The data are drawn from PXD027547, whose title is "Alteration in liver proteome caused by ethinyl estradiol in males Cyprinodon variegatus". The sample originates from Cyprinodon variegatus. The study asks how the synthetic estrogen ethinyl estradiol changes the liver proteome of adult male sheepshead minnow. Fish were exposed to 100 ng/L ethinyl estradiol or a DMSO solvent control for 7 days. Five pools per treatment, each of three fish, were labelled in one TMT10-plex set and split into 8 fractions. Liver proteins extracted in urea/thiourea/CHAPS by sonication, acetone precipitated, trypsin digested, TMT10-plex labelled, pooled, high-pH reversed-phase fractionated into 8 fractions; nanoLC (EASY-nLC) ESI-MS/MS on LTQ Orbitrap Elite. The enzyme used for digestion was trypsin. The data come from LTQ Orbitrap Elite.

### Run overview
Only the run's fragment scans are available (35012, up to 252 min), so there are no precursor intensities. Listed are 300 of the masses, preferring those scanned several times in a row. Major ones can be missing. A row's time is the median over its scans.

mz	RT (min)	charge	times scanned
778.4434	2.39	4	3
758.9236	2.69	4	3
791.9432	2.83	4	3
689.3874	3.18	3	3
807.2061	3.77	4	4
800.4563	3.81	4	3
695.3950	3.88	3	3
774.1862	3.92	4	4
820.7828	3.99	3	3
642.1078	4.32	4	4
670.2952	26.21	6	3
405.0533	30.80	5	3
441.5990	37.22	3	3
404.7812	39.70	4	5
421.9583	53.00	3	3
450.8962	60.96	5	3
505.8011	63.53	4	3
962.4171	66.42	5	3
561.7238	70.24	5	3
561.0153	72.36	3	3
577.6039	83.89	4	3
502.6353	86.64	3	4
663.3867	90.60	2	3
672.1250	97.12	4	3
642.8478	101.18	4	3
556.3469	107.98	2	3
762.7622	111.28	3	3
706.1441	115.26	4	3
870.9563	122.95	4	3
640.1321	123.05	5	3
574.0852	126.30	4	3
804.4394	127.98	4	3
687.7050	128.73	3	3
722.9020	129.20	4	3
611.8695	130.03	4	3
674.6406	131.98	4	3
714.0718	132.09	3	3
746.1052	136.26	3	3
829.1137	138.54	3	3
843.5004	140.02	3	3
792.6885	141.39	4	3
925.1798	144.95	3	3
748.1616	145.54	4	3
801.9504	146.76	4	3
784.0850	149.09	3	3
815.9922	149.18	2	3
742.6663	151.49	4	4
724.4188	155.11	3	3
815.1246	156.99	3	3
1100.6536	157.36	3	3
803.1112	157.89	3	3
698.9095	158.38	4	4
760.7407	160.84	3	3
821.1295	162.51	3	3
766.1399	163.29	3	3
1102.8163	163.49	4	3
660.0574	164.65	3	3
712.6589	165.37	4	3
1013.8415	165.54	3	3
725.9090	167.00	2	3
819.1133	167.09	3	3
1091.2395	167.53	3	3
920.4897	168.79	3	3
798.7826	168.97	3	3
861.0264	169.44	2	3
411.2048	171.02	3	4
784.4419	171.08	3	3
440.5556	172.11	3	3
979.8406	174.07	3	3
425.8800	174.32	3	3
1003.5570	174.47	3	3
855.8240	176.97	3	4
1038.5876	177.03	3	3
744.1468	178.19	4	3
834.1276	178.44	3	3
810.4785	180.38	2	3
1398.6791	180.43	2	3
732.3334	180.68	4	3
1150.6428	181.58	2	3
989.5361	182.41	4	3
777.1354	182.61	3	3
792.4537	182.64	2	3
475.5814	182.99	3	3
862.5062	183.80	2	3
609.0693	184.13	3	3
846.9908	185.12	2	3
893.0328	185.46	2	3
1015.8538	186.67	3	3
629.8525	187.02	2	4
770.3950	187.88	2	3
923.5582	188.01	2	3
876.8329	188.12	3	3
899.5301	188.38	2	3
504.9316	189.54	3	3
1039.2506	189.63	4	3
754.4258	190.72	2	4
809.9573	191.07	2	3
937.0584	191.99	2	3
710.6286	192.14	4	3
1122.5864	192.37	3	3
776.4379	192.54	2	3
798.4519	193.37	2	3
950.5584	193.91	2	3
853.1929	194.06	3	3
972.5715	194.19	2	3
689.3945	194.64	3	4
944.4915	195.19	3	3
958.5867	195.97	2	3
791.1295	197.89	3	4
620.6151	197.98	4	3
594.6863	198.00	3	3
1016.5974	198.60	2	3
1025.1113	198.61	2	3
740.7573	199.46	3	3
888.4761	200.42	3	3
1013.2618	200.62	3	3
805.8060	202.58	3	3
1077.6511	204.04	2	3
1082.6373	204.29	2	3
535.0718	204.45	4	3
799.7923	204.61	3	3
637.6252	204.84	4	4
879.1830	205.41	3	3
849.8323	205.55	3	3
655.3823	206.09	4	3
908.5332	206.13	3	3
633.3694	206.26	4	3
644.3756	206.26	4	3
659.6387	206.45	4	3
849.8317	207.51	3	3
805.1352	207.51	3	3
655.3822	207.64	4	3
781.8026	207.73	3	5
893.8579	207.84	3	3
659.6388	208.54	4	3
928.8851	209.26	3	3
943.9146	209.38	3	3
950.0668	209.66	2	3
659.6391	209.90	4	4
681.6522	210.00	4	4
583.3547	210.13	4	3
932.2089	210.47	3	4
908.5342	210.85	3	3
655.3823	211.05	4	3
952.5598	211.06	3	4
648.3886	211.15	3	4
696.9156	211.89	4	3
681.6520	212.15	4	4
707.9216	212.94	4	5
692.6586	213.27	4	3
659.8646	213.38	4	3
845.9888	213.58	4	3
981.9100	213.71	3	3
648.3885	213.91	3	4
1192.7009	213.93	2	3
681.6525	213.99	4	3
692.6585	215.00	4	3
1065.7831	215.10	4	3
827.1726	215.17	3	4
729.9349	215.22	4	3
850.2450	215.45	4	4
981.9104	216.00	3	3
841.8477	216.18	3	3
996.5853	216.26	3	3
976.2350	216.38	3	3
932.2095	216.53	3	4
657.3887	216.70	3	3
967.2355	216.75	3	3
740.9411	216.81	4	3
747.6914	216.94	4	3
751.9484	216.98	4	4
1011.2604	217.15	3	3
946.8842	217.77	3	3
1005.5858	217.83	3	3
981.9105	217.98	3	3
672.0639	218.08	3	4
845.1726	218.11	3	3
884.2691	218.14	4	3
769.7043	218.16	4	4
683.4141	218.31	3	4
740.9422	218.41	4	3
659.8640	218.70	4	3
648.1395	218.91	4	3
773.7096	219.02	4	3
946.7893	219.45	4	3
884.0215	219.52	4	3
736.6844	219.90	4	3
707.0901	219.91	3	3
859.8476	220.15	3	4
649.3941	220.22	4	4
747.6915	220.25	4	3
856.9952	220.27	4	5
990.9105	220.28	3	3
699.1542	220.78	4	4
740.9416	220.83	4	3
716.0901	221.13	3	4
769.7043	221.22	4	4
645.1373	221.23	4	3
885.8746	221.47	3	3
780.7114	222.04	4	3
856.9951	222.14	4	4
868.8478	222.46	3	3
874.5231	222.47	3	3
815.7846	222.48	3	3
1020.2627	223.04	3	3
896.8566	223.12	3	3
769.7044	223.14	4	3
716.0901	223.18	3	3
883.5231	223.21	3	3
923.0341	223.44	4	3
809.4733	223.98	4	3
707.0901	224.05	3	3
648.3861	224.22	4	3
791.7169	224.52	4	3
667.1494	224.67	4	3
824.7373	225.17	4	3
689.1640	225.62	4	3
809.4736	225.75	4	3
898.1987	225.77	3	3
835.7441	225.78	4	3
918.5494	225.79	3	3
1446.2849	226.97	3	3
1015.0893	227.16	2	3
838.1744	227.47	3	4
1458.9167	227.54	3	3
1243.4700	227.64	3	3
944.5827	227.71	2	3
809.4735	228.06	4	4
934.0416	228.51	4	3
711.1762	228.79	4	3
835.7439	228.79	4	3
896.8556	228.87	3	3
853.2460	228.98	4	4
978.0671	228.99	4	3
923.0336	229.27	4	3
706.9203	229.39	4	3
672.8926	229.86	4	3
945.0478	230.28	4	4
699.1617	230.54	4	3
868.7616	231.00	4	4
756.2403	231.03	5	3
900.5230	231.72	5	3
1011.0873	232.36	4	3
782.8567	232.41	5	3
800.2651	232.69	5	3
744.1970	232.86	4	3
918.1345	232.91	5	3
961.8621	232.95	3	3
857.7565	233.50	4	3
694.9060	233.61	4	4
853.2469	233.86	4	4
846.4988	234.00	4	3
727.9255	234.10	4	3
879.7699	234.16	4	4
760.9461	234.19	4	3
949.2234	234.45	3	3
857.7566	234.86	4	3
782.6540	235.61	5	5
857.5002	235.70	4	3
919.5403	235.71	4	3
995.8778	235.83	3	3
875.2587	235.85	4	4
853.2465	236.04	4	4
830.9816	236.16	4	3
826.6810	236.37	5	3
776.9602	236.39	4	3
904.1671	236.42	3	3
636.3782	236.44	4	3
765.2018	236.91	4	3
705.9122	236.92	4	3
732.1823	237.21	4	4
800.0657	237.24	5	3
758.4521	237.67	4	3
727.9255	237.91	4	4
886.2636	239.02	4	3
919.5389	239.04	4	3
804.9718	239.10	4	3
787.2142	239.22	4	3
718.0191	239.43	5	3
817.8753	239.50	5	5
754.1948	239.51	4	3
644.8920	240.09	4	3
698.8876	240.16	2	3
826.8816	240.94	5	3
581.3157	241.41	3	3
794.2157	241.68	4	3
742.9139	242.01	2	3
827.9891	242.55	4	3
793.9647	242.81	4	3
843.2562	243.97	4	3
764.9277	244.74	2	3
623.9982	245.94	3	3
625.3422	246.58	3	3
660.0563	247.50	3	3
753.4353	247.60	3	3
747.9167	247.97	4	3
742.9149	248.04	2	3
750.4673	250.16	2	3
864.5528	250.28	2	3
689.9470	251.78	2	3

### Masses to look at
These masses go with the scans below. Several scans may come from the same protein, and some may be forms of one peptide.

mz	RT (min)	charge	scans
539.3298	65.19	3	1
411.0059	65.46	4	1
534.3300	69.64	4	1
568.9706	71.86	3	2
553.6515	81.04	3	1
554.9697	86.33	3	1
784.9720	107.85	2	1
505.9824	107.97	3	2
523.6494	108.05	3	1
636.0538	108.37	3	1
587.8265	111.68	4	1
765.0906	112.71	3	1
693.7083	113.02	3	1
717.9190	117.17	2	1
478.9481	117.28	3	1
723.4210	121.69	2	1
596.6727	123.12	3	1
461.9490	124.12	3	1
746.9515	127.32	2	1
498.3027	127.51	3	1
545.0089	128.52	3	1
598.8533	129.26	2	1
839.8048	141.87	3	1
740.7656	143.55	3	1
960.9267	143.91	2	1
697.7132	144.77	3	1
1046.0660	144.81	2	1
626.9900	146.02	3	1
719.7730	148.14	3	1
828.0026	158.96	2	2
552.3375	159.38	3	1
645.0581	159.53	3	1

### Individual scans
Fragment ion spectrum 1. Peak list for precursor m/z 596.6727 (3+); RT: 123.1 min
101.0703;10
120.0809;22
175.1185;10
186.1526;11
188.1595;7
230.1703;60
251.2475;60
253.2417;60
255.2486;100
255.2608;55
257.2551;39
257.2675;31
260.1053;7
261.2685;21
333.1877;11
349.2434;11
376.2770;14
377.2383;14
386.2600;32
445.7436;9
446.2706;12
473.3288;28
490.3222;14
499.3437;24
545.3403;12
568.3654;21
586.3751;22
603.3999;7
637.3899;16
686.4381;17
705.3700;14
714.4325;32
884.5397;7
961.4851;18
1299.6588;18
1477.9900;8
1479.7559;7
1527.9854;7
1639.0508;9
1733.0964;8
Fragment matches: 175.1185 -> y(1) | 333.1877 -> y(3) | 446.2706 -> y(4) | 545.3403 -> y(5) | 705.3700 -> y(6) | 961.4851 -> y(9) | 386.2600 -> b(2) | 499.3437 -> b(3) | 586.3751 -> b(4) | 714.4325 -> b(5) | 884.5397 -> b(7) | 568.3654 -> b(4)-H2O | 686.4381 -> a(5) | 101.0703 -> Q immonium | 230.1703 -> cleaved tag
First choice: [TMT6plex]-GVLSQLGAQC[Carbamidomethyl]VIASR - 0.99
Protein: 2,4-dienoyl-CoA reductase [(3E)-enoyl-CoA-producing], mitochondrial (A0A3Q2GQQ0)

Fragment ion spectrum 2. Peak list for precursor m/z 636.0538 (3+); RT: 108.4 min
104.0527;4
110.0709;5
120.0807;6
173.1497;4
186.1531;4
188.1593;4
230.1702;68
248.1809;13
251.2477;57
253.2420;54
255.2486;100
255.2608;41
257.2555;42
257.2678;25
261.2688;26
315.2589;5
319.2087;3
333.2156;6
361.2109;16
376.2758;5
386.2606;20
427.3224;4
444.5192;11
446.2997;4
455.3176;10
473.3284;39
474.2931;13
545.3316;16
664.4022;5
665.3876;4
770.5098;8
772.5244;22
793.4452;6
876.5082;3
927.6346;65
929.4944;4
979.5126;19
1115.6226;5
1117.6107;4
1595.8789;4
Fragment matches: 376.2758 -> y(1) | 473.3284 -> y(2) | 927.6346 -> y(4) | 361.2109 -> b(1) | 474.2931 -> b(2) | 545.3316 -> b(3) | 793.4452 -> b(5) | 979.5126 -> b(7) | 455.3176 -> y(2)-H2O | 333.2156 -> a(1) | 446.2997 -> a(2) | 104.0527 -> M immonium | 120.0807 -> F immonium | 230.1702 -> cleaved tag
First choice: [TMT6plex]-MLAFTADPK[TMT6plex]PK[TMT6plex] - 0.99
Protein: Glutathione S-transferase (A0A3Q2GP25)

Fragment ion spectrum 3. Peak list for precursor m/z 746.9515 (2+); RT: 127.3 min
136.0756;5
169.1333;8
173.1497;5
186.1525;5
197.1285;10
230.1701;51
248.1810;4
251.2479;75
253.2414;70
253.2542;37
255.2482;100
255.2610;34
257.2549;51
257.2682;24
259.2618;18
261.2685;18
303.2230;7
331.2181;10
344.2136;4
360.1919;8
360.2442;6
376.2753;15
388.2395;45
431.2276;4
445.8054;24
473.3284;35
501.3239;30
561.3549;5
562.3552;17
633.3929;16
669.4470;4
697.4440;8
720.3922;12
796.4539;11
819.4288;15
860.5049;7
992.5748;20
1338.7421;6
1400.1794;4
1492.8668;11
Fragment matches: 376.2753 -> y(1) | 562.3552 -> y(2) | 633.3929 -> y(3) | 796.4539 -> y(4) | 992.5748 -> y(6) | 331.2181 -> b(1) | 388.2395 -> b(2) | 501.3239 -> b(3) | 697.4440 -> b(5) | 860.5049 -> b(6) | 303.2230 -> a(1) | 360.2442 -> a(2) | 473.3284 -> a(3) | 669.4470 -> a(5) | 360.1919 -> internal-PVY | 431.2276 -> internal-PVYA | 136.0756 -> Y immonium | 230.1701 -> cleaved tag
First choice: [TMT6plex]-TGIPVYAWK[TMT6plex] - 0.99
Protein: adenosylhomocysteinase (A0A3Q2DK66)

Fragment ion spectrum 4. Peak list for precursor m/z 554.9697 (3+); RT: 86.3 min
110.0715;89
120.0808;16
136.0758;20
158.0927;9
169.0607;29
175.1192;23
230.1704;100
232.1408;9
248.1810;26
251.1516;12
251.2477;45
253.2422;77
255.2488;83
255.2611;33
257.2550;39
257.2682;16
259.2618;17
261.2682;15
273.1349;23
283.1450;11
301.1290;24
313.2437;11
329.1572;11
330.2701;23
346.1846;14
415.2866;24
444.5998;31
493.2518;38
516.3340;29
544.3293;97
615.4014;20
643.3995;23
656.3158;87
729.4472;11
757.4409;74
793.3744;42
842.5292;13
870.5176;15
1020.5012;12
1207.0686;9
Fragment matches: 175.1192 -> y(1) | 232.1408 -> y(2) | 346.1846 -> y(3) | 493.2518 -> y(4) | 656.3158 -> y(5) | 793.3744 -> y(6) | 1020.5012 -> y(8) | 544.3293 -> b(3) | 643.3995 -> b(4) | 757.4409 -> b(5) | 870.5176 -> b(6) | 158.0927 -> y(1)-NH3 | 329.1572 -> y(3)-NH3 | 169.0607 -> b(2)-H2O | 516.3340 -> a(3) | 615.4014 -> a(4) | 729.4472 -> a(5) | 842.5292 -> a(6) | 251.1516 -> internal-LH | 273.1349 -> internal-HY-CO | 301.1290 -> internal-HY | 415.2866 -> internal-GK[TMT6plex] | 110.0715 -> H immonium | 120.0808 -> F immonium | 136.0758 -> Y immonium | 230.1704 -> cleaved tag
First choice: [Acetyl]-SGK[TMT6plex]VNLHYFNGR - 0.99
Protein: Glutathione S-transferase (A0A3Q2GP25)

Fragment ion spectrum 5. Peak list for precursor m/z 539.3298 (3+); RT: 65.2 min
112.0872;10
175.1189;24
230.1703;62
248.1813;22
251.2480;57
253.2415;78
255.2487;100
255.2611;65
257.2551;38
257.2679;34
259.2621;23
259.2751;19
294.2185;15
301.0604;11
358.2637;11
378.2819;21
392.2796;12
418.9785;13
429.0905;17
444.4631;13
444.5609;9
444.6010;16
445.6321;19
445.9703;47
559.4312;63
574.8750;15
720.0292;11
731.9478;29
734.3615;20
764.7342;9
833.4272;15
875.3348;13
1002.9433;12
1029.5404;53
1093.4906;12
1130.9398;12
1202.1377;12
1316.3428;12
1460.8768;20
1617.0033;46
Fragment matches: 175.1189 -> y(1) | 734.3615 -> y(6) | 833.4272 -> y(7) | 1029.5404 -> y(9) | 294.2185 -> b(1) 2+ | 392.2796 -> b(3) 2+ | 559.4312 -> a(1) | 112.0872 -> R-NH3 immonium | 230.1703 -> cleaved tag
First choice: [TMT6plex]-K[TMT6plex]PVVGQC[Carbamidomethyl]TIR - 0.90
Protein: Dysferlin, limb girdle muscular dystrophy 2B (autosomal recessive) (A0A3Q2GR86)

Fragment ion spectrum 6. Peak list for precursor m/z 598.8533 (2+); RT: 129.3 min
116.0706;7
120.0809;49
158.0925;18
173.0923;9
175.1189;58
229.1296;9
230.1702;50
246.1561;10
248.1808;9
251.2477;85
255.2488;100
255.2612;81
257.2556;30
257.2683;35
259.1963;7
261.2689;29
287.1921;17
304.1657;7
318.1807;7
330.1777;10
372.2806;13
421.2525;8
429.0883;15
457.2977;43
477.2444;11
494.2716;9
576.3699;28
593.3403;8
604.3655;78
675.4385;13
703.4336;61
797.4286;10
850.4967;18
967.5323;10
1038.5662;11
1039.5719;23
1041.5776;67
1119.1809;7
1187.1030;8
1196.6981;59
Fragment matches: 175.1189 -> y(1) | 246.1561 -> y(2) | 494.2716 -> y(4) | 593.3403 -> y(5) | 797.4286 -> y(7) | 287.1921 -> b(1) | 457.2977 -> b(3) | 604.3655 -> b(4) | 703.4336 -> b(5) | 850.4967 -> b(6) | 158.0925 -> y(1)-NH3 | 229.1296 -> y(2)-NH3 | 330.1777 -> y(3)-NH3 | 477.2444 -> y(4)-NH3 | 259.1963 -> a(1) | 372.2806 -> a(2) | 576.3699 -> a(4) | 675.4385 -> a(5) | 1196.6981 -> p | 304.1657 -> internal-GFV | 318.1807 -> internal-LGF | 120.0809 -> F immonium | 230.1702 -> cleaved tag
First choice: [TMT6plex]-GLGFVFTAR - 0.99
Protein: Phospholipid-transporting ATPase (A0A3Q2GEP9)

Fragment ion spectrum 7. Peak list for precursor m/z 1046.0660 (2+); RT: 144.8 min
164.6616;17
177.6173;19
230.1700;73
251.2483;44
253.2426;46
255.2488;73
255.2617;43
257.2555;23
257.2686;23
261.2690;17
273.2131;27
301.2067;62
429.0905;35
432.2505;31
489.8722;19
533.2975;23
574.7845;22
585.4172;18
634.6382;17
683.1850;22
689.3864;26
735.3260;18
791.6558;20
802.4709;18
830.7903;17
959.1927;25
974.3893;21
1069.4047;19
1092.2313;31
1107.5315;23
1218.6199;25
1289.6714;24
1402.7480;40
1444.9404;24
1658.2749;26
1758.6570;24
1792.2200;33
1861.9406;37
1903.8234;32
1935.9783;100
Fragment matches: 1289.6714 -> y(12) | 1402.7480 -> y(13) | 301.2067 -> b(1) | 432.2505 -> b(2) | 533.2975 -> b(3) | 689.3864 -> b(5) | 802.4709 -> b(6) | 273.2131 -> a(1) | 230.1700 -> cleaved tag
First choice: [TMT6plex]-AMTGVLSQLGAQC[Carbamidomethyl]VIASR - 0.90
Protein: 2,4-dienoyl-CoA reductase [(3E)-enoyl-CoA-producing], mitochondrial (A0A3Q2GQQ0)

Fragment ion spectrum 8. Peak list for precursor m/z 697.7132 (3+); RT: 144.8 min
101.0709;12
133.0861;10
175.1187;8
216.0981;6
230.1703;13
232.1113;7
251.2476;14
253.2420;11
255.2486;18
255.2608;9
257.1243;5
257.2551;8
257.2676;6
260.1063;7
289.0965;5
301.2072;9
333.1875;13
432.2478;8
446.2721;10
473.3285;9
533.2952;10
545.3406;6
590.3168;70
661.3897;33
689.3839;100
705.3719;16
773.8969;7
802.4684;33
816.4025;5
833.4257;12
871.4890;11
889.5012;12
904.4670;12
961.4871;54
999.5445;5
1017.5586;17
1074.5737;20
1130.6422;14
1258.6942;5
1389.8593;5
Same neutral mass as scan 7, in a different charge state and at about the same time. The peaks in common include scan 7's b(1), b(2), b(3), b(5) and b(6).
Fragment matches: 175.1187 -> y(1) | 333.1875 -> y(3) | 446.2721 -> y(4) | 545.3406 -> y(5) | 705.3719 -> y(6) | 833.4257 -> y(7) | 904.4670 -> y(8) | 961.4871 -> y(9) | 1074.5737 -> y(10) | 301.2072 -> b(1) | 432.2478 -> b(2) | 533.2952 -> b(3) | 590.3168 -> b(4) | 689.3839 -> b(5) | 802.4684 -> b(6) | 889.5012 -> b(7) | 1017.5586 -> b(8) | 1130.6422 -> b(9) | 1258.6942 -> b(11) | 816.4025 -> y(7)-NH3 | 871.4890 -> b(7)-H2O | 999.5445 -> b(8)-H2O | 661.3897 -> a(5) | 216.0981 -> internal-SQ | 232.1113 -> internal-C[Carbamidomethyl]V-CO | 257.1243 -> internal-GAQ | 260.1063 -> internal-C[Carbamidomethyl]V | 289.0965 -> internal-QC[Carbamidomethyl] | 101.0709 -> Q immonium | 230.1703 -> cleaved tag
First choice: [TMT6plex]-AMTGVLSQLGAQC[Carbamidomethyl]VIASR - 0.99
Protein: 2,4-dienoyl-CoA reductase [(3E)-enoyl-CoA-producing], mitochondrial (A0A3Q2GQQ0)

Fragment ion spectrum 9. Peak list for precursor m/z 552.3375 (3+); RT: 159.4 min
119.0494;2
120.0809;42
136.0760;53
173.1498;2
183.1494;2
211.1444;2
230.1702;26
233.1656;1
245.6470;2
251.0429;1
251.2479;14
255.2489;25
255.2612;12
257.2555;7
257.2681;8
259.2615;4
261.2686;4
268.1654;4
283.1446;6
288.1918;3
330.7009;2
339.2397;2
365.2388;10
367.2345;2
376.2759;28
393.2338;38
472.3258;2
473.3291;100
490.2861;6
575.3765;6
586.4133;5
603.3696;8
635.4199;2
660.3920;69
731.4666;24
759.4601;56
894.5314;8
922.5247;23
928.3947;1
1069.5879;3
Fragment matches: 376.2759 -> y(1) | 473.3291 -> y(2) | 586.4133 -> y(3) | 393.2338 -> b(1) | 490.2861 -> b(2) | 603.3696 -> b(3) | 660.3920 -> b(4) | 759.4601 -> b(5) | 922.5247 -> b(6) | 1069.5879 -> b(7) | 365.2388 -> a(1) | 575.3765 -> a(3) | 731.4666 -> a(5) | 894.5314 -> a(6) | 183.1494 -> internal-PI-CO | 211.1444 -> internal-PI | 268.1654 -> internal-PIG | 367.2345 -> internal-PIGV | 120.0809 -> F immonium | 136.0760 -> Y immonium | 230.1702 -> cleaved tag
First choice: [TMT6plex]-YPIGVYFLPK[TMT6plex] - 0.99
Protein: adenosylhomocysteinase (A0A3Q2DK66)

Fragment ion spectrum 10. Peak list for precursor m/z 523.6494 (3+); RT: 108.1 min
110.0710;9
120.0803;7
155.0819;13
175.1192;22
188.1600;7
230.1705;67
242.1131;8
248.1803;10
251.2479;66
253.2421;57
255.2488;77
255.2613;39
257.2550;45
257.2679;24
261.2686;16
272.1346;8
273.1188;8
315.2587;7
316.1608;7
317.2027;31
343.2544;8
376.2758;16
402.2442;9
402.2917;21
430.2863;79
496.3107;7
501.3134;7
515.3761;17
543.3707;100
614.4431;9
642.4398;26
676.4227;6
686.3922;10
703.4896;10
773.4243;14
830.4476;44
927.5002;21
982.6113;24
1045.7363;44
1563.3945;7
Fragment matches: 175.1192 -> y(1) | 402.2442 -> y(3) | 501.3134 -> y(4) | 686.3922 -> y(6) | 773.4243 -> y(7) | 830.4476 -> y(8) | 927.5002 -> y(9) | 317.2027 -> b(1) | 430.2863 -> b(2) | 543.3707 -> b(3) | 642.4398 -> b(4) | 272.1346 -> y(2)-NH3 | 402.2917 -> a(2) | 515.3761 -> a(3) | 614.4431 -> a(4) | 155.0819 -> internal-PG | 242.1131 -> internal-PGS | 273.1188 -> internal-SGQ | 230.1705 -> cleaved tag
First choice: [TMT6plex]-SLLVPGSGQVINR - 0.99
Protein: ATP-binding cassette, sub-family D (ALD), member 3a (A0A3Q2CX80)

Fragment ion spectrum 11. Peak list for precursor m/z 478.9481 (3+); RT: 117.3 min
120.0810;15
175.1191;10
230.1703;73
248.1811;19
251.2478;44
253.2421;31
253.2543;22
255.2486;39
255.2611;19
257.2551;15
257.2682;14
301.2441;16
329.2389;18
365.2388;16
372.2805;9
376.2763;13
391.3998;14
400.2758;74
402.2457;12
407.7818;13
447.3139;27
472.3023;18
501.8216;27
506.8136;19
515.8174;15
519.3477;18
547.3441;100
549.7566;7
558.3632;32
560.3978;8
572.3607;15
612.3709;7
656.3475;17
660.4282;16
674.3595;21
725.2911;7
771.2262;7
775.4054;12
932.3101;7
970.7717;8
Fragment matches: 175.1191 -> y(1) | 402.2457 -> y(4) | 674.3595 -> y(8) | 775.4054 -> y(9) | 329.2389 -> b(1) | 400.2758 -> b(2) | 547.3441 -> b(3) | 660.4282 -> b(4) | 656.3475 -> y(8)-H2O | 301.2441 -> a(1) | 372.2805 -> a(2) | 519.3477 -> a(3) | 120.0810 -> F immonium | 230.1703 -> cleaved tag
First choice: [TMT6plex]-VAFITGGGTGLGR - 0.99
Protein: 2,4-dienoyl-CoA reductase [(3E)-enoyl-CoA-producing], mitochondrial (A0A3Q2GQQ0)

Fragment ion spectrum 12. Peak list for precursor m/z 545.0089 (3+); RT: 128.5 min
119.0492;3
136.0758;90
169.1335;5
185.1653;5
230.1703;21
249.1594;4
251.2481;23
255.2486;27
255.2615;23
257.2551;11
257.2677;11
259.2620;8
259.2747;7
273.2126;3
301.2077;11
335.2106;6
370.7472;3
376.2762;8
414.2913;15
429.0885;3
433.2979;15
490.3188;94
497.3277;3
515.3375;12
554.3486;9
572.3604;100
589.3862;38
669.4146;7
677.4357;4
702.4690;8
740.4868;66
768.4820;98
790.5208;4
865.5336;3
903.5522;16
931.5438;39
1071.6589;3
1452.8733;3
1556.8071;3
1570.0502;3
Fragment matches: 376.2762 -> y(1) | 433.2979 -> y(2) | 490.3188 -> y(3) | 589.3862 -> y(4) | 702.4690 -> y(5) | 865.5336 -> y(6) | 301.2077 -> b(1) | 414.2913 -> b(2) | 515.3375 -> b(3) | 572.3604 -> b(4) | 669.4146 -> b(5) | 768.4820 -> b(6) | 931.5438 -> b(7) | 497.3277 -> b(3)-H2O | 554.3486 -> b(4)-H2O | 273.2126 -> a(1) | 740.4868 -> a(6) | 903.5522 -> a(7) | 136.0758 -> Y immonium | 230.1703 -> cleaved tag
First choice: [TMT6plex]-ALTGPVYLVGGK[TMT6plex] - 0.99
Protein: Glutathione S-transferase (A0A3Q2GP25)

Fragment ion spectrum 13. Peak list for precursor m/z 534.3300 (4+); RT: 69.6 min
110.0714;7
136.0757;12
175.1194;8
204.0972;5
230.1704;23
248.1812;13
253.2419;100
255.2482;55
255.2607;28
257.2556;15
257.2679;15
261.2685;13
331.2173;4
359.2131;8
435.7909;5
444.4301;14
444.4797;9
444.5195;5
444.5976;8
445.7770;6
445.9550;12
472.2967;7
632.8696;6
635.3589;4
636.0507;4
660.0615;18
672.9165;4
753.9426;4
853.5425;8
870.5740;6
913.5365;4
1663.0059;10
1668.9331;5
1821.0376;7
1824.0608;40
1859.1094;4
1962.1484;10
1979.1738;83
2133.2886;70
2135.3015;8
Fragment matches: 175.1194 -> y(1) | 870.5740 -> y(6) | 435.7909 -> y(6) 2+ | 1663.0059 -> y(11) | 359.2131 -> b(1) | 472.2967 -> b(2) | 635.3589 -> b(3) | 632.8696 -> b(7) 2+ | 853.5425 -> y(6)-NH3 | 331.2173 -> a(1) | 136.0757 -> Y immonium | 230.1704 -> cleaved tag
First choice: [TMT6plex]-ELYGQSK[TMT6plex]PLK[TMT6plex]GAR - 0.90
Protein: adenosylhomocysteinase (A0A3Q2DK66)

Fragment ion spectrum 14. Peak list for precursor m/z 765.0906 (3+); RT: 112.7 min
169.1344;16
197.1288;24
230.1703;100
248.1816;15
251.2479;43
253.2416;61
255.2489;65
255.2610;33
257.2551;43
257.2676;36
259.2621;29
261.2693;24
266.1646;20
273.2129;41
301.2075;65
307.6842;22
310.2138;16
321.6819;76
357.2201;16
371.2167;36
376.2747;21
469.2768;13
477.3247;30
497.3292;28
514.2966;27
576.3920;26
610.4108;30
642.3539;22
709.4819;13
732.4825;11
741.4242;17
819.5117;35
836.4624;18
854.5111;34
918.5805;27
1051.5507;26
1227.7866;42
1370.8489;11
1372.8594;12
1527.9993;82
Fragment matches: 836.4624 -> y(8) | 1051.5507 -> y(10) | 514.2966 -> b(2) | 642.3539 -> b(3) | 321.6819 -> b(3) 2+ | 741.4242 -> b(4) | 371.2167 -> b(4) 2+ | 854.5111 -> b(5) | 469.2768 -> b(6)-H2O 2+ | 230.1703 -> cleaved tag
First choice: [TMT6plex]-FHQVLTTSVSQGSAAYVLR - 0.90
Protein: UDP-glucose ceramide glucosyltransferase-like 1 (A0A3Q2CD61)
Likely interfering peptide: [TMT6plex]-APVIVSGVVTK[TMT6plex], 2+, precursor 764.50. Ions: 376.2747 -> y(1) | 477.3247 -> y(2) | 497.3292 -> b(3) | 576.3920 -> y(3) | 610.4108 -> b(4) | 709.4819 -> b(5) | 732.4825 -> y(5) | 819.5117 -> y(6) | 918.5805 -> y(7) | 1227.7866 -> y(10)

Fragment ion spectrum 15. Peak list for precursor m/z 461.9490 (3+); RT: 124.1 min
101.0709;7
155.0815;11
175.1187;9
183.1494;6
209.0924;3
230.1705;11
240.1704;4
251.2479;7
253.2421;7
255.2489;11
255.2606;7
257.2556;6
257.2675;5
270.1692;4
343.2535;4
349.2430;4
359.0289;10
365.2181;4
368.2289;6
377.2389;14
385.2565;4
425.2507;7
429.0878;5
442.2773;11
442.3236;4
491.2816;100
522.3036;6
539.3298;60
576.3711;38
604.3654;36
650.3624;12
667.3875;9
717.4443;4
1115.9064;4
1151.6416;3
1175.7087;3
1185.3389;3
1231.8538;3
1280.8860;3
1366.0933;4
Fragment matches: 175.1187 -> y(1) | 385.2565 -> y(3) | 442.2773 -> y(4) | 539.3298 -> y(5) | 270.1692 -> y(5) 2+ | 667.3875 -> y(6) | 377.2389 -> b(1) | 491.2816 -> b(2) | 604.3654 -> b(3) | 717.4443 -> b(4) | 368.2289 -> y(3)-NH3 | 425.2507 -> y(4)-NH3 | 522.3036 -> y(5)-NH3 | 650.3624 -> y(6)-NH3 | 349.2430 -> a(1) | 576.3711 -> a(3) | 155.0815 -> internal-PG | 365.2181 -> internal-PGPI | 101.0709 -> Q immonium | 230.1705 -> cleaved tag
First choice: [TMT6plex]-FNIIQPGPIR - 0.99
Protein: 2,4-dienoyl-CoA reductase [(3E)-enoyl-CoA-producing], mitochondrial (A0A3Q2GQQ0)

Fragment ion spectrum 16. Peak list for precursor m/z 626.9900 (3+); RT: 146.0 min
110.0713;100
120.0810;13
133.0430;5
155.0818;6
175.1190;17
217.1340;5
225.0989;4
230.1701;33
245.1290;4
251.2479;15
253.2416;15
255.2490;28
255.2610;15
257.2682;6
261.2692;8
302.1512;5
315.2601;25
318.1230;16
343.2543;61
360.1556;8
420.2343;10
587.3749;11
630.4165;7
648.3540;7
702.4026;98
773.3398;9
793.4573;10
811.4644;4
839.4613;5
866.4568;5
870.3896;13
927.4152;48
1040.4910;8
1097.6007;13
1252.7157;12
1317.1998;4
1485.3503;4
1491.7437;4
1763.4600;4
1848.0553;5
Fragment matches: 175.1190 -> y(1) | 773.3398 -> y(6) | 870.3896 -> y(7) | 927.4152 -> y(8) | 1040.4910 -> y(9) | 343.2543 -> b(1) | 587.3749 -> b(3) | 702.4026 -> b(4) | 839.4613 -> b(5) | 420.2343 -> b(5) 2+ | 318.1230 -> y(2)-NH3 | 315.2601 -> a(1) | 811.4644 -> a(5) | 155.0818 -> internal-GP | 217.1340 -> internal-PF-CO | 245.1290 -> internal-PF | 302.1512 -> internal-GPF | 360.1556 -> internal-PFD | 110.0713 -> H immonium | 120.0810 -> F immonium | 133.0430 -> C(cam) immonium | 230.1701 -> cleaved tag
First choice: [TMT6plex]-IPFDHLGPFGSFC[Carbamidomethyl]R - 0.99
Protein: Transmembrane protein 254 (A0A3Q2DRS1)

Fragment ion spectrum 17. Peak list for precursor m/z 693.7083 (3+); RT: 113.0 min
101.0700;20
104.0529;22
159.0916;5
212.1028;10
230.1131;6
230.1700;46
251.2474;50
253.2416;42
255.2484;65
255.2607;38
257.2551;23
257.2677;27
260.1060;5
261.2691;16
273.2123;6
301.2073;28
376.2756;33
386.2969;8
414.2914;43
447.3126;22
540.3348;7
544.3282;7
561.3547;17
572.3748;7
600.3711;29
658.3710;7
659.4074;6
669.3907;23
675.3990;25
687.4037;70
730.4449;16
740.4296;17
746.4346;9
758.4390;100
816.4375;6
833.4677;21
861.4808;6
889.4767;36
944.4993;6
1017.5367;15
Fragment matches: 376.2756 -> y(1) | 447.3126 -> y(2) | 561.3547 -> y(3) | 675.3990 -> y(4) | 746.4346 -> y(5) | 833.4677 -> y(6) | 301.2073 -> b(1) | 414.2914 -> b(2) | 600.3711 -> b(3) | 687.4037 -> b(4) | 758.4390 -> b(5) | 889.4767 -> b(6) | 1017.5367 -> b(7) | 544.3282 -> y(3)-NH3 | 658.3710 -> y(4)-NH3 | 816.4375 -> y(6)-NH3 | 944.4993 -> y(7)-NH3 | 669.3907 -> b(4)-H2O | 740.4296 -> b(5)-H2O | 273.2123 -> a(1) | 386.2969 -> a(2) | 572.3748 -> a(3) | 659.4074 -> a(4) | 730.4449 -> a(5) | 861.4808 -> a(6) | 212.1028 -> internal-QT-H2O | 230.1131 -> internal-QT | 260.1060 -> internal-MQ | 101.0700 -> Q immonium | 104.0529 -> M immonium | 159.0916 -> W immonium | 230.1700 -> cleaved tag
First choice: [TMT6plex]-AIWSAMQTQSANNAK[TMT6plex] - 0.99
Protein: UDP-glucose ceramide glucosyltransferase-like 1 (A0A3Q2CD61)

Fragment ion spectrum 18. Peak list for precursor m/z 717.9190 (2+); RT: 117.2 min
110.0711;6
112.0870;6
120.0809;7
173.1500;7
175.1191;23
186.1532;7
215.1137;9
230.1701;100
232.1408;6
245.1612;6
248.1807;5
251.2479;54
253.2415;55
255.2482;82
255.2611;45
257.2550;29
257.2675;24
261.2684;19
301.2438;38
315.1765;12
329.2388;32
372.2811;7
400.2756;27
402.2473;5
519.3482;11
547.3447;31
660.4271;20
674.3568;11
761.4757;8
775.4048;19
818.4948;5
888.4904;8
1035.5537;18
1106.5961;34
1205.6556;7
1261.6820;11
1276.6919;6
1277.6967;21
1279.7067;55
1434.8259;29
Same neutral mass as scan 11, in a different charge state and at about the same time. Recurring here: scan 11's b(1), b(2), b(3), b(4), y(1), y(4), y(8) and y(9).
Fragment matches: 175.1191 -> y(1) | 232.1408 -> y(2) | 402.2473 -> y(4) | 674.3568 -> y(8) | 775.4048 -> y(9) | 888.4904 -> y(10) | 1035.5537 -> y(11) | 1106.5961 -> y(12) | 329.2388 -> b(1) | 400.2756 -> b(2) | 547.3447 -> b(3) | 660.4271 -> b(4) | 761.4757 -> b(5) | 818.4948 -> b(6) | 215.1137 -> y(2)-NH3 | 301.2438 -> a(1) | 372.2811 -> a(2) | 519.3482 -> a(3) | 1434.8259 -> p | 112.0870 -> R-NH3 immonium | 120.0809 -> F immonium | 230.1701 -> cleaved tag
First choice: [TMT6plex]-VAFITGGGTGLGR - 0.99
Protein: 2,4-dienoyl-CoA reductase [(3E)-enoyl-CoA-producing], mitochondrial (A0A3Q2GQQ0)

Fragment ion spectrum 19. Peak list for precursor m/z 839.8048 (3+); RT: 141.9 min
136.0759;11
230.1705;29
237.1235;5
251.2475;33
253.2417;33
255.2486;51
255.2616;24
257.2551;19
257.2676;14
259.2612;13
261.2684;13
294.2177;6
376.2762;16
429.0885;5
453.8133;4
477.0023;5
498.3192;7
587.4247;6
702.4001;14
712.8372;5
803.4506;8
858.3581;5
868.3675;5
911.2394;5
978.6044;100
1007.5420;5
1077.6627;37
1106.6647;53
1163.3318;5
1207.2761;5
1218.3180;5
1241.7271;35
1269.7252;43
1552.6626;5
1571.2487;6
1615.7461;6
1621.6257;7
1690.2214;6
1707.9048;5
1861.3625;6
Fragment matches: 376.2762 -> y(1) | 702.4001 -> y(3) | 803.4506 -> y(4) | 1007.5420 -> y(6) | 587.4247 -> b(1) | 294.2177 -> b(1) 2+ | 978.6044 -> b(4) | 1106.6647 -> b(5) | 1269.7252 -> b(6) | 1241.7271 -> a(6) | 136.0759 -> Y immonium | 230.1705 -> cleaved tag
First choice: [TMT6plex]-K[TMT6plex]LYDQYLQGFTYYK[TMT6plex] - 0.99
Protein: ATP-binding cassette, sub-family D (ALD), member 3a (A0A3Q2CX80)

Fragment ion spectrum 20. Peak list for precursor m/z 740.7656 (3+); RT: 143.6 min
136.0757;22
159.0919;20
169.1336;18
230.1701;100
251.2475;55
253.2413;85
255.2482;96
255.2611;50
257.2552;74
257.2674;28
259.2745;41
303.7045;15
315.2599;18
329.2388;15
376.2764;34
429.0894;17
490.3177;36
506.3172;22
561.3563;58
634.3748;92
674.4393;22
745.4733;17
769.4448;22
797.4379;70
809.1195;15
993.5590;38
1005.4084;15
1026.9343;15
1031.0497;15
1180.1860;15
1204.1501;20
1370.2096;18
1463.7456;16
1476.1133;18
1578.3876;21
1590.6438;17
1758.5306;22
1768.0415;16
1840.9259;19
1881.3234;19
Fragment matches: 376.2764 -> y(1) | 490.3177 -> y(2) | 561.3563 -> y(3) | 674.4393 -> y(4) | 745.4733 -> y(5) | 506.3172 -> b(2) | 634.3748 -> b(3) | 797.4379 -> b(4) | 993.5590 -> b(6) | 315.2599 -> a(1) | 769.4448 -> a(4) | 136.0757 -> Y immonium | 230.1701 -> cleaved tag
First choice: [TMT6plex]-LYQYPVLGGPSAALANK[TMT6plex] - 0.99
Protein: Eukaryotic translation initiation factor 2A (A0A3Q2C732)

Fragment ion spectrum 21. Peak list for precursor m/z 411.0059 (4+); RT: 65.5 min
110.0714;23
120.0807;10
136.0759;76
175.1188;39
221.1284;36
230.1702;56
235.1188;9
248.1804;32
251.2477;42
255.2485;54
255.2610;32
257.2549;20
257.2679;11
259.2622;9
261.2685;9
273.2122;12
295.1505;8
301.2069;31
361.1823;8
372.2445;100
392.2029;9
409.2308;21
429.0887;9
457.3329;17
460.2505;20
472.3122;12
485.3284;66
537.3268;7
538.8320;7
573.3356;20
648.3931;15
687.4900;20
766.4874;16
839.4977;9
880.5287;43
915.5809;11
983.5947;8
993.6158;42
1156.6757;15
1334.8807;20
Fragment matches: 175.1188 -> y(1) | 409.2308 -> y(3) | 766.4874 -> y(4) | 880.5287 -> y(5) | 993.6158 -> y(6) | 1156.6757 -> y(7) | 301.2069 -> b(1) | 372.2445 -> b(2) | 485.3284 -> b(3) | 648.3931 -> b(4) | 295.1505 -> y(2)-NH3 | 392.2029 -> y(3)-NH3 | 273.2122 -> a(1) | 457.3329 -> a(3) | 235.1188 -> internal-PH | 110.0714 -> H immonium | 136.0759 -> Y immonium | 230.1702 -> cleaved tag
First choice: [TMT6plex]-AAIYINK[TMT6plex]PHR - 0.99
Protein: Fetuin B (A0A3Q2EC03)

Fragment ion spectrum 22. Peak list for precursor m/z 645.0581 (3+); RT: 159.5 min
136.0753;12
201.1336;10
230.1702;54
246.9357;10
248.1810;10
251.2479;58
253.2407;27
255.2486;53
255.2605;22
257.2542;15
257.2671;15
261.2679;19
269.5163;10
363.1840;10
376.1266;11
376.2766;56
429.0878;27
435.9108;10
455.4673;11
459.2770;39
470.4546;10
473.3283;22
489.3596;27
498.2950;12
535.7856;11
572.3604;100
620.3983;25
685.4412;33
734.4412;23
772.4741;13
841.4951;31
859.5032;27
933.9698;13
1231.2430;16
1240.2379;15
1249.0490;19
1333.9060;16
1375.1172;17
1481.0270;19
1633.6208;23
Fragment matches: 376.2766 -> y(1) | 489.3596 -> y(2) | 620.3983 -> y(3) | 734.4412 -> y(4) | 459.2770 -> b(3) | 572.3604 -> b(4) | 685.4412 -> b(5) | 772.4741 -> b(6) | 859.5032 -> b(7) | 841.4951 -> b(7)-H2O | 230.1702 -> cleaved tag
First choice: [TMT6plex]-ASALLSSVQLNMLK[TMT6plex] - 0.99
Protein: UDP-glucose ceramide glucosyltransferase-like 1 (A0A3Q2CD61)

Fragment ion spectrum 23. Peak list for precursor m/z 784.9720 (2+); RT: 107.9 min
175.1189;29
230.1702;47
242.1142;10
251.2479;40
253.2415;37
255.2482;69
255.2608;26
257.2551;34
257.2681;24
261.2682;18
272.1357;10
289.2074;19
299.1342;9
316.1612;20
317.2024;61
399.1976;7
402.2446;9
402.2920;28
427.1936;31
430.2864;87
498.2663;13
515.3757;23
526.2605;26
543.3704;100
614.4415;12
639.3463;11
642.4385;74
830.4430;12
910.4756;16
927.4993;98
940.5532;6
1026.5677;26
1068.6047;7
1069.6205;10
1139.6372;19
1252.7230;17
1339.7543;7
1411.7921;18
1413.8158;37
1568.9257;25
Same neutral mass as scan 10, in a different charge state and at about the same time. Recurring here: that scan's b(1), b(2), b(3), b(4), y(1), y(3), y(8) and y(9).
Fragment matches: 175.1189 -> y(1) | 402.2446 -> y(3) | 830.4430 -> y(8) | 927.4993 -> y(9) | 1026.5677 -> y(10) | 1252.7230 -> y(12) | 317.2024 -> b(1) | 430.2864 -> b(2) | 543.3704 -> b(3) | 642.4385 -> b(4) | 940.5532 -> b(8) | 272.1357 -> y(2)-NH3 | 910.4756 -> y(9)-NH3 | 289.2074 -> a(1) | 402.2920 -> a(2) | 515.3757 -> a(3) | 614.4415 -> a(4) | 1568.9257 -> p | 242.1142 -> internal-PGS | 299.1342 -> internal-PGSG | 427.1936 -> internal-PGSGQ | 526.2605 -> internal-PGSGQV | 230.1702 -> cleaved tag
First choice: [TMT6plex]-SLLVPGSGQVINR - 0.99
Protein: ATP-binding cassette, sub-family D (ALD), member 3a (A0A3Q2CX80)

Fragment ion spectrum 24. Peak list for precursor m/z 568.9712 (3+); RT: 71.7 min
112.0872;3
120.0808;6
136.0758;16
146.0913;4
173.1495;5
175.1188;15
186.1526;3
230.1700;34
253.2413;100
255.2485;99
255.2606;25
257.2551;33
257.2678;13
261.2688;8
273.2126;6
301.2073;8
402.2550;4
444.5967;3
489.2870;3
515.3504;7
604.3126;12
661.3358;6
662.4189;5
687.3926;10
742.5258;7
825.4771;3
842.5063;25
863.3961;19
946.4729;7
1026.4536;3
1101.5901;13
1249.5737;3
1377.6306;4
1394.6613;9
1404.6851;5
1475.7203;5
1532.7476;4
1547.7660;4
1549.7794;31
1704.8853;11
Fragment matches: 175.1188 -> y(1) | 842.5063 -> y(4) | 1101.5901 -> y(7) | 1404.6851 -> y(10) | 301.2073 -> b(1) | 402.2550 -> b(2) | 489.2870 -> b(3) | 604.3126 -> b(4) | 661.3358 -> b(5) | 863.3961 -> b(7) | 1026.4536 -> b(8) | 515.3504 -> y(2)-NH3 | 662.4189 -> y(3)-NH3 | 825.4771 -> y(4)-NH3 | 273.2126 -> a(1) | 1704.8853 -> p | 112.0872 -> R-NH3 immonium | 120.0808 -> F immonium | 136.0758 -> Y immonium | 230.1700 -> cleaved tag
First choice: [TMT6plex]-ATSDGSDYFK[TMT6plex]R - 0.99
Protein: Transmembrane protein 254 (A0A3Q2DRS1)

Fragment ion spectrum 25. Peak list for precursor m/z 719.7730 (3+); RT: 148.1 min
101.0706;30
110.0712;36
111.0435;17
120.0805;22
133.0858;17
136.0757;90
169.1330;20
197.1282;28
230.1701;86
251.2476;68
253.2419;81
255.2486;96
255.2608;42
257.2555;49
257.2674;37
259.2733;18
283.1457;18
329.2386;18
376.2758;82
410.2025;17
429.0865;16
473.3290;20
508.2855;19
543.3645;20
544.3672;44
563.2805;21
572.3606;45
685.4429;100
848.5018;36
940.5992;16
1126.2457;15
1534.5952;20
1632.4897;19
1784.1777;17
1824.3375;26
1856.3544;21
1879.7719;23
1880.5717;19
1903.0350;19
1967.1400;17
Fragment matches: 376.2758 -> y(1) | 544.3672 -> y(3) | 940.5992 -> y(7) | 572.3606 -> b(4) | 685.4429 -> b(5) | 848.5018 -> b(6) | 473.3290 -> a(3) | 101.0706 -> Q immonium | 136.0757 -> Y immonium | 230.1701 -> cleaved tag
First choice: [TMT6plex]-ISAALYQAAVPVVTPAK[TMT6plex] - 0.80; anything else - 0.20
Protein: Dolichyl-diphosphooligosaccharide--protein glycosyltransferase subunit KCP2 (A0A3Q2EK23), if the peptide is right

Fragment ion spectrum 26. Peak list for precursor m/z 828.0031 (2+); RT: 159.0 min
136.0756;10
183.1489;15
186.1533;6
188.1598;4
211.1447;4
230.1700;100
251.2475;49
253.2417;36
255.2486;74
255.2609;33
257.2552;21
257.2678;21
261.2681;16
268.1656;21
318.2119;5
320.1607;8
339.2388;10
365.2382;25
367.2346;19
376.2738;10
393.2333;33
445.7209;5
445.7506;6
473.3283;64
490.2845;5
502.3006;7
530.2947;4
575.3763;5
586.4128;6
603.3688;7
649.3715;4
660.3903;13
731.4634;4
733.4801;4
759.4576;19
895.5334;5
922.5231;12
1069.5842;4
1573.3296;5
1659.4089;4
Same neutral mass as scan 9, in a different charge state and at about the same time. The peaks in common include scan 9's b(3), b(4), b(5), b(6), b(7), y(1), y(2) and y(3).
Fragment matches: 376.2738 -> y(1) | 473.3283 -> y(2) | 586.4128 -> y(3) | 733.4801 -> y(4) | 393.2333 -> b(1) | 490.2845 -> b(2) | 603.3688 -> b(3) | 660.3903 -> b(4) | 759.4576 -> b(5) | 922.5231 -> b(6) | 1069.5842 -> b(7) | 365.2382 -> a(1) | 575.3763 -> a(3) | 731.4634 -> a(5) | 268.1656 -> internal-PIG | 320.1607 -> internal-GVY | 367.2346 -> internal-PIGV | 530.2947 -> internal-PIGVY | 136.0756 -> Y immonium | 230.1700 -> cleaved tag
First choice: [TMT6plex]-YPIGVYFLPK[TMT6plex] - 0.99
Protein: adenosylhomocysteinase (A0A3Q2DK66)

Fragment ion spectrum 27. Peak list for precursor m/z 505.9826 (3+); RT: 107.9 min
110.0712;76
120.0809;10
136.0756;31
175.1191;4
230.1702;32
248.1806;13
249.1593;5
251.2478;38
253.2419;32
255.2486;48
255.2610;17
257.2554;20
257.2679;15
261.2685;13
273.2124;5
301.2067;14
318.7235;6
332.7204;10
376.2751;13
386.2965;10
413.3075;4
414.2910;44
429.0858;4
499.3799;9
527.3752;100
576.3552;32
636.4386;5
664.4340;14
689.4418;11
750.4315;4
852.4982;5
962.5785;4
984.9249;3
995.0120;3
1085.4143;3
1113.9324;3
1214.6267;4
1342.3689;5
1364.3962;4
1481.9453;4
Fragment matches: 376.2751 -> y(1) | 576.3552 -> y(3) | 689.4418 -> y(4) | 852.4982 -> y(5) | 301.2067 -> b(1) | 414.2910 -> b(2) | 527.3752 -> b(3) | 664.4340 -> b(4) | 332.7204 -> b(4) 2+ | 273.2124 -> a(1) | 386.2965 -> a(2) | 499.3799 -> a(3) | 636.4386 -> a(4) | 110.0712 -> H immonium | 136.0756 -> Y immonium | 230.1702 -> cleaved tag
First choice: [TMT6plex]-AILHYIAEK[TMT6plex] - 0.99
Protein: Glutathione S-transferase (A0A3Q2GP25)

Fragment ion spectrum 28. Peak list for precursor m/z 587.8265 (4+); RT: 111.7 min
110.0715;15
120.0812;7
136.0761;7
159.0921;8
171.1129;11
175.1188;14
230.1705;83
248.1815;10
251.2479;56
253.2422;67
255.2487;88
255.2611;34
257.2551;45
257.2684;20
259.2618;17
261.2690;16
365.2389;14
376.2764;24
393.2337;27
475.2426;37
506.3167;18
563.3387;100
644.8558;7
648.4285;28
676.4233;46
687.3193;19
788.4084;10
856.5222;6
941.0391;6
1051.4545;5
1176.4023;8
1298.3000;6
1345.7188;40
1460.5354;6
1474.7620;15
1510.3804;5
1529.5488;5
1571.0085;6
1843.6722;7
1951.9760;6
Fragment matches: 175.1188 -> y(1) | 475.2426 -> y(3) | 687.3193 -> y(5) | 644.8558 -> y(8) 2+ | 1345.7188 -> y(9) | 1474.7620 -> y(10) | 788.4084 -> y(11) 2+ | 393.2337 -> b(1) | 506.3167 -> b(2) | 563.3387 -> b(3) | 676.4233 -> b(4) | 365.2389 -> a(1) | 648.4285 -> a(4) | 171.1129 -> internal-LG | 110.0715 -> H immonium | 120.0812 -> F immonium | 136.0761 -> Y immonium | 230.1705 -> cleaved tag
First choice: [TMT6plex]-YLGLPTEGPFK[TMT6plex]PDHYR - 0.99
Protein: adenosylhomocysteinase (A0A3Q2DK66)

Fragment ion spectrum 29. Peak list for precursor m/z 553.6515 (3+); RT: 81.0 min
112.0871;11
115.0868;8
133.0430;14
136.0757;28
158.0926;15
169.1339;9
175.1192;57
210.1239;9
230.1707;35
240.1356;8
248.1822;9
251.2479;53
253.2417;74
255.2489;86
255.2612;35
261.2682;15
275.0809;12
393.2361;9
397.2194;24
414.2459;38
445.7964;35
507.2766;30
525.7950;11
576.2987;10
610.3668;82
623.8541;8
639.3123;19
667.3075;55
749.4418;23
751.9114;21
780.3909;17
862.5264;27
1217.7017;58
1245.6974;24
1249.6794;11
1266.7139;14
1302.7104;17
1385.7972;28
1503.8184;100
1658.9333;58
Fragment matches: 175.1192 -> y(1) | 414.2459 -> y(4) | 610.3668 -> y(6) | 1266.7139 -> y(11) | 393.2361 -> b(1) | 507.2766 -> b(2) | 667.3075 -> b(3) | 780.3909 -> b(4) | 1245.6974 -> b(8) | 158.0926 -> y(1)-NH3 | 397.2194 -> y(4)-NH3 | 749.4418 -> y(7)-NH3 | 862.5264 -> y(8)-NH3 | 1249.6794 -> y(11)-NH3 | 639.3123 -> a(3) | 1217.7017 -> a(8) | 1658.9333 -> p | 240.1356 -> internal-PAA | 112.0871 -> R-NH3 immonium | 133.0430 -> C(cam) immonium | 136.0757 -> Y immonium | 230.1707 -> cleaved tag
First choice: [TMT6plex]-YNC[Carbamidomethyl]IIRPVPAAR - 0.99
Protein: Fetuin B (A0A3Q2EC03)

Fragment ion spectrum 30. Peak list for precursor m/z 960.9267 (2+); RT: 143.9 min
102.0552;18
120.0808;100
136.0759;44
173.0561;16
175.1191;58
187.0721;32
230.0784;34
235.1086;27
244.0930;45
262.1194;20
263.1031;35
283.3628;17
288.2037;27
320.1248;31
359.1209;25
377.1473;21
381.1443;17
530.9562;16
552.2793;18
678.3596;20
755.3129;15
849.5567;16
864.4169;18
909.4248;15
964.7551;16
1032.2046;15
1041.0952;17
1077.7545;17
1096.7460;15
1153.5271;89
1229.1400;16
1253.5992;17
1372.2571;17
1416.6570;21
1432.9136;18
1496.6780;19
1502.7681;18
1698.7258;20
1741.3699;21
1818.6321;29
Fragment matches: 175.1191 -> y(1) | 288.2037 -> y(2) | 678.3596 -> y(5) | 864.4169 -> y(7) | 1153.5271 -> y(10) | 263.1031 -> b(2) | 320.1248 -> b(3) | 377.1473 -> b(4) | 235.1086 -> a(2) | 173.0561 -> internal-DG | 187.0721 -> internal-GE | 230.0784 -> internal-DGG | 244.0930 -> internal-NE | 262.1194 -> internal-FN | 359.1209 -> internal-DGGE | 102.0552 -> E immonium | 120.0808 -> F immonium | 136.0759 -> Y immonium
First choice: FDGGEYVSMAGEFNELR - 0.99
Protein: 2,4-dienoyl-CoA reductase [(3E)-enoyl-CoA-producing], mitochondrial (A0A3Q2GQQ0)

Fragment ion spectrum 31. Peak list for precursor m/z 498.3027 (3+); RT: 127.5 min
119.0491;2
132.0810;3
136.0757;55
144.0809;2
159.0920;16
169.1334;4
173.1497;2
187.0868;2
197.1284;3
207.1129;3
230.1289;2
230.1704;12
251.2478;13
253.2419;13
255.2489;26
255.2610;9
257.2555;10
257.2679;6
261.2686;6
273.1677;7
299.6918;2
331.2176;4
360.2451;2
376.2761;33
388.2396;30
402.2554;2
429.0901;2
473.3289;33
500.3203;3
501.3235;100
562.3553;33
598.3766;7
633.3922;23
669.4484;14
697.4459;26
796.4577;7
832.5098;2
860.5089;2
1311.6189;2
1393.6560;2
Same neutral mass as scan 3, at another charge and at about the same time. Recurring here: that scan's b(2), b(3), b(5), b(6), y(1), y(2), y(3) and y(4).
Fragment matches: 376.2761 -> y(1) | 562.3553 -> y(2) | 633.3922 -> y(3) | 796.4577 -> y(4) | 331.2176 -> b(1) | 388.2396 -> b(2) | 501.3235 -> b(3) | 598.3766 -> b(4) | 697.4459 -> b(5) | 860.5089 -> b(6) | 273.1677 -> y(2)-NH3 2+ | 360.2451 -> a(2) | 473.3289 -> a(3) | 669.4484 -> a(5) | 832.5098 -> a(6) | 169.1334 -> internal-PV-CO | 197.1284 -> internal-PV | 136.0757 -> Y immonium | 159.0920 -> W immonium | 230.1704 -> cleaved tag
First choice: [TMT6plex]-TGIPVYAWK[TMT6plex] - 0.99
Protein: adenosylhomocysteinase (A0A3Q2DK66)

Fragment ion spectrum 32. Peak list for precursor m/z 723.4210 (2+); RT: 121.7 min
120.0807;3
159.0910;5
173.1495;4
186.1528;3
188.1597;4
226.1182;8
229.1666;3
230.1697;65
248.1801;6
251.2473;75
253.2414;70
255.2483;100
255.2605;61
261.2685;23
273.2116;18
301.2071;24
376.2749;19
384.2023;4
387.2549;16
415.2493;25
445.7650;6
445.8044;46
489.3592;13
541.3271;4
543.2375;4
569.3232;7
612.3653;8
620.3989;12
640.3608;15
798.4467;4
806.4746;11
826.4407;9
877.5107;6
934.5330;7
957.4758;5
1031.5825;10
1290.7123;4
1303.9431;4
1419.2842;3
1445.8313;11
Fragment matches: 376.2749 -> y(1) | 489.3592 -> y(2) | 620.3989 -> y(3) | 806.4746 -> y(4) | 877.5107 -> y(5) | 934.5330 -> y(6) | 1031.5825 -> y(7) | 301.2071 -> b(1) | 415.2493 -> b(2) | 569.3232 -> b(4) | 640.3608 -> b(5) | 826.4407 -> b(6) | 957.4758 -> b(7) | 273.2116 -> a(1) | 387.2549 -> a(2) | 541.3271 -> a(4) | 612.3653 -> a(5) | 798.4467 -> a(6) | 1445.8313 -> p | 226.1182 -> internal-PGA | 543.2375 -> internal-PGAWM | 159.0910 -> W immonium | 230.1697 -> cleaved tag
First choice: [TMT6plex]-ANPGAWMLK[TMT6plex] - 0.99
Protein: UDP-glucose ceramide glucosyltransferase-like 1 (A0A3Q2CD61)

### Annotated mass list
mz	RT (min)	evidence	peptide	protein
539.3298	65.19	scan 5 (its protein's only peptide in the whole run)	[TMT6plex]-K[TMT6plex]PVVGQC[Carbamidomethyl]TIR	Dysferlin, limb girdle muscular dystrophy 2B (autosomal recessive) (A0A3Q2GR86) (rests on one peptide)
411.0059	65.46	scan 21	[TMT6plex]-AAIYINK[TMT6plex]PHR	Fetuin B (A0A3Q2EC03)
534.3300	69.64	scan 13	[TMT6plex]-ELYGQSK[TMT6plex]PLK[TMT6plex]GAR	adenosylhomocysteinase (A0A3Q2DK66)
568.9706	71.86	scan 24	[TMT6plex]-ATSDGSDYFK[TMT6plex]R	Transmembrane protein 254 (A0A3Q2DRS1)
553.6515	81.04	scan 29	[TMT6plex]-YNC[Carbamidomethyl]IIRPVPAAR	Fetuin B (A0A3Q2EC03)
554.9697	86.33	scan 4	[Acetyl]-SGK[TMT6plex]VNLHYFNGR	Glutathione S-transferase (A0A3Q2GP25)
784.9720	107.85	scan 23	[TMT6plex]-SLLVPGSGQVINR	ATP-binding cassette, sub-family D (ALD), member 3a (A0A3Q2CX80)
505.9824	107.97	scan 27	[TMT6plex]-AILHYIAEK[TMT6plex]	Glutathione S-transferase (A0A3Q2GP25)
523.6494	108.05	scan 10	[TMT6plex]-SLLVPGSGQVINR	ATP-binding cassette, sub-family D (ALD), member 3a (A0A3Q2CX80)
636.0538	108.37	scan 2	[TMT6plex]-MLAFTADPK[TMT6plex]PK[TMT6plex]	Glutathione S-transferase (A0A3Q2GP25)
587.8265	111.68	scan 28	[TMT6plex]-YLGLPTEGPFK[TMT6plex]PDHYR	adenosylhomocysteinase (A0A3Q2DK66)
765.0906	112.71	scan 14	[TMT6plex]-FHQVLTTSVSQGSAAYVLR	UDP-glucose ceramide glucosyltransferase-like 1 (A0A3Q2CD61)
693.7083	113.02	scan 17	[TMT6plex]-AIWSAMQTQSANNAK[TMT6plex]	UDP-glucose ceramide glucosyltransferase-like 1 (A0A3Q2CD61)
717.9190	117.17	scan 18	[TMT6plex]-VAFITGGGTGLGR	2,4-dienoyl-CoA reductase [(3E)-enoyl-CoA-producing], mitochondrial (A0A3Q2GQQ0)
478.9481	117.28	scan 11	[TMT6plex]-VAFITGGGTGLGR	2,4-dienoyl-CoA reductase [(3E)-enoyl-CoA-producing], mitochondrial (A0A3Q2GQQ0)
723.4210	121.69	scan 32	[TMT6plex]-ANPGAWMLK[TMT6plex]	UDP-glucose ceramide glucosyltransferase-like 1 (A0A3Q2CD61)
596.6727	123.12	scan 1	[TMT6plex]-GVLSQLGAQC[Carbamidomethyl]VIASR	2,4-dienoyl-CoA reductase [(3E)-enoyl-CoA-producing], mitochondrial (A0A3Q2GQQ0)
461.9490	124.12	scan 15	[TMT6plex]-FNIIQPGPIR	2,4-dienoyl-CoA reductase [(3E)-enoyl-CoA-producing], mitochondrial (A0A3Q2GQQ0)
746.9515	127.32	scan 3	[TMT6plex]-TGIPVYAWK[TMT6plex]	adenosylhomocysteinase (A0A3Q2DK66)
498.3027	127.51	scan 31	[TMT6plex]-TGIPVYAWK[TMT6plex]	adenosylhomocysteinase (A0A3Q2DK66)
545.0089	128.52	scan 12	[TMT6plex]-ALTGPVYLVGGK[TMT6plex]	Glutathione S-transferase (A0A3Q2GP25)
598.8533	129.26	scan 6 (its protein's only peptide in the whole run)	[TMT6plex]-GLGFVFTAR	Phospholipid-transporting ATPase (A0A3Q2GEP9) (rests on one peptide)
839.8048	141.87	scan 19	[TMT6plex]-K[TMT6plex]LYDQYLQGFTYYK[TMT6plex]	ATP-binding cassette, sub-family D (ALD), member 3a (A0A3Q2CX80)
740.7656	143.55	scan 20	[TMT6plex]-LYQYPVLGGPSAALANK[TMT6plex]	Eukaryotic translation initiation factor 2A (A0A3Q2C732)
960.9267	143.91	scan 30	FDGGEYVSMAGEFNELR	2,4-dienoyl-CoA reductase [(3E)-enoyl-CoA-producing], mitochondrial (A0A3Q2GQQ0)
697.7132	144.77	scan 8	[TMT6plex]-AMTGVLSQLGAQC[Carbamidomethyl]VIASR	2,4-dienoyl-CoA reductase [(3E)-enoyl-CoA-producing], mitochondrial (A0A3Q2GQQ0)
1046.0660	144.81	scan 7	[TMT6plex]-AMTGVLSQLGAQC[Carbamidomethyl]VIASR	2,4-dienoyl-CoA reductase [(3E)-enoyl-CoA-producing], mitochondrial (A0A3Q2GQQ0)
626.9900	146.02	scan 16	[TMT6plex]-IPFDHLGPFGSFC[Carbamidomethyl]R	Transmembrane protein 254 (A0A3Q2DRS1)
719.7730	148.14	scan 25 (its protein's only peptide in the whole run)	[TMT6plex]-ISAALYQAAVPVVTPAK[TMT6plex] (uncertain)	Dolichyl-diphosphooligosaccharide--protein glycosyltransferase subunit KCP2 (A0A3Q2EK23), if the peptide is right (rests on one peptide)
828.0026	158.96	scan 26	[TMT6plex]-YPIGVYFLPK[TMT6plex]	adenosylhomocysteinase (A0A3Q2DK66)
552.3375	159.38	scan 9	[TMT6plex]-YPIGVYFLPK[TMT6plex]	adenosylhomocysteinase (A0A3Q2DK66)
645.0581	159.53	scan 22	[TMT6plex]-ASALLSSVQLNMLK[TMT6plex]	UDP-glucose ceramide glucosyltransferase-like 1 (A0A3Q2CD61)

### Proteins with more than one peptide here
- Scans 1, 7, 8, 11, 15, 18 and 30: 5 peptides of 2,4-dienoyl-CoA reductase [(3E)-enoyl-CoA-producing], mitochondrial (A0A3Q2GQQ0). These scans cover residues 75-105, 249-258 and 313-329 of its 349 residues.
- Scans 2, 4, 12 and 27: 4 peptides of Glutathione S-transferase (A0A3Q2GP25). These scans cover residues 2-13, 70-78, 108-118 and 137-148 of its 222 residues.
- Scans 3, 9, 13, 26, 28 and 31: 4 peptides of adenosylhomocysteinase (A0A3Q2DK66). These scans cover residues 37-49, 95-103, 380-389 and 417-432 of its 433 residues.
- Scans 10, 19 and 23: 2 peptides of ATP-binding cassette, sub-family D (ALD), member 3a (A0A3Q2CX80). These scans cover residues 70-83 and 307-319 of its 426 residues.
- Scans 14, 17, 22 and 32: 4 peptides of UDP-glucose ceramide glucosyltransferase-like 1 (A0A3Q2CD61). These scans cover residues 95-108, 199-217, 794-808 and 1139-1147 of its 1528 residues.
- Scans 16 and 24: 2 peptides of Transmembrane protein 254 (A0A3Q2DRS1). These scans cover residues 2-12 and 38-51 of its 123 residues.
- Scans 21 and 29: 2 peptides of Fetuin B (A0A3Q2EC03). These scans cover residues 113-122 and 129-140 of its 504 residues.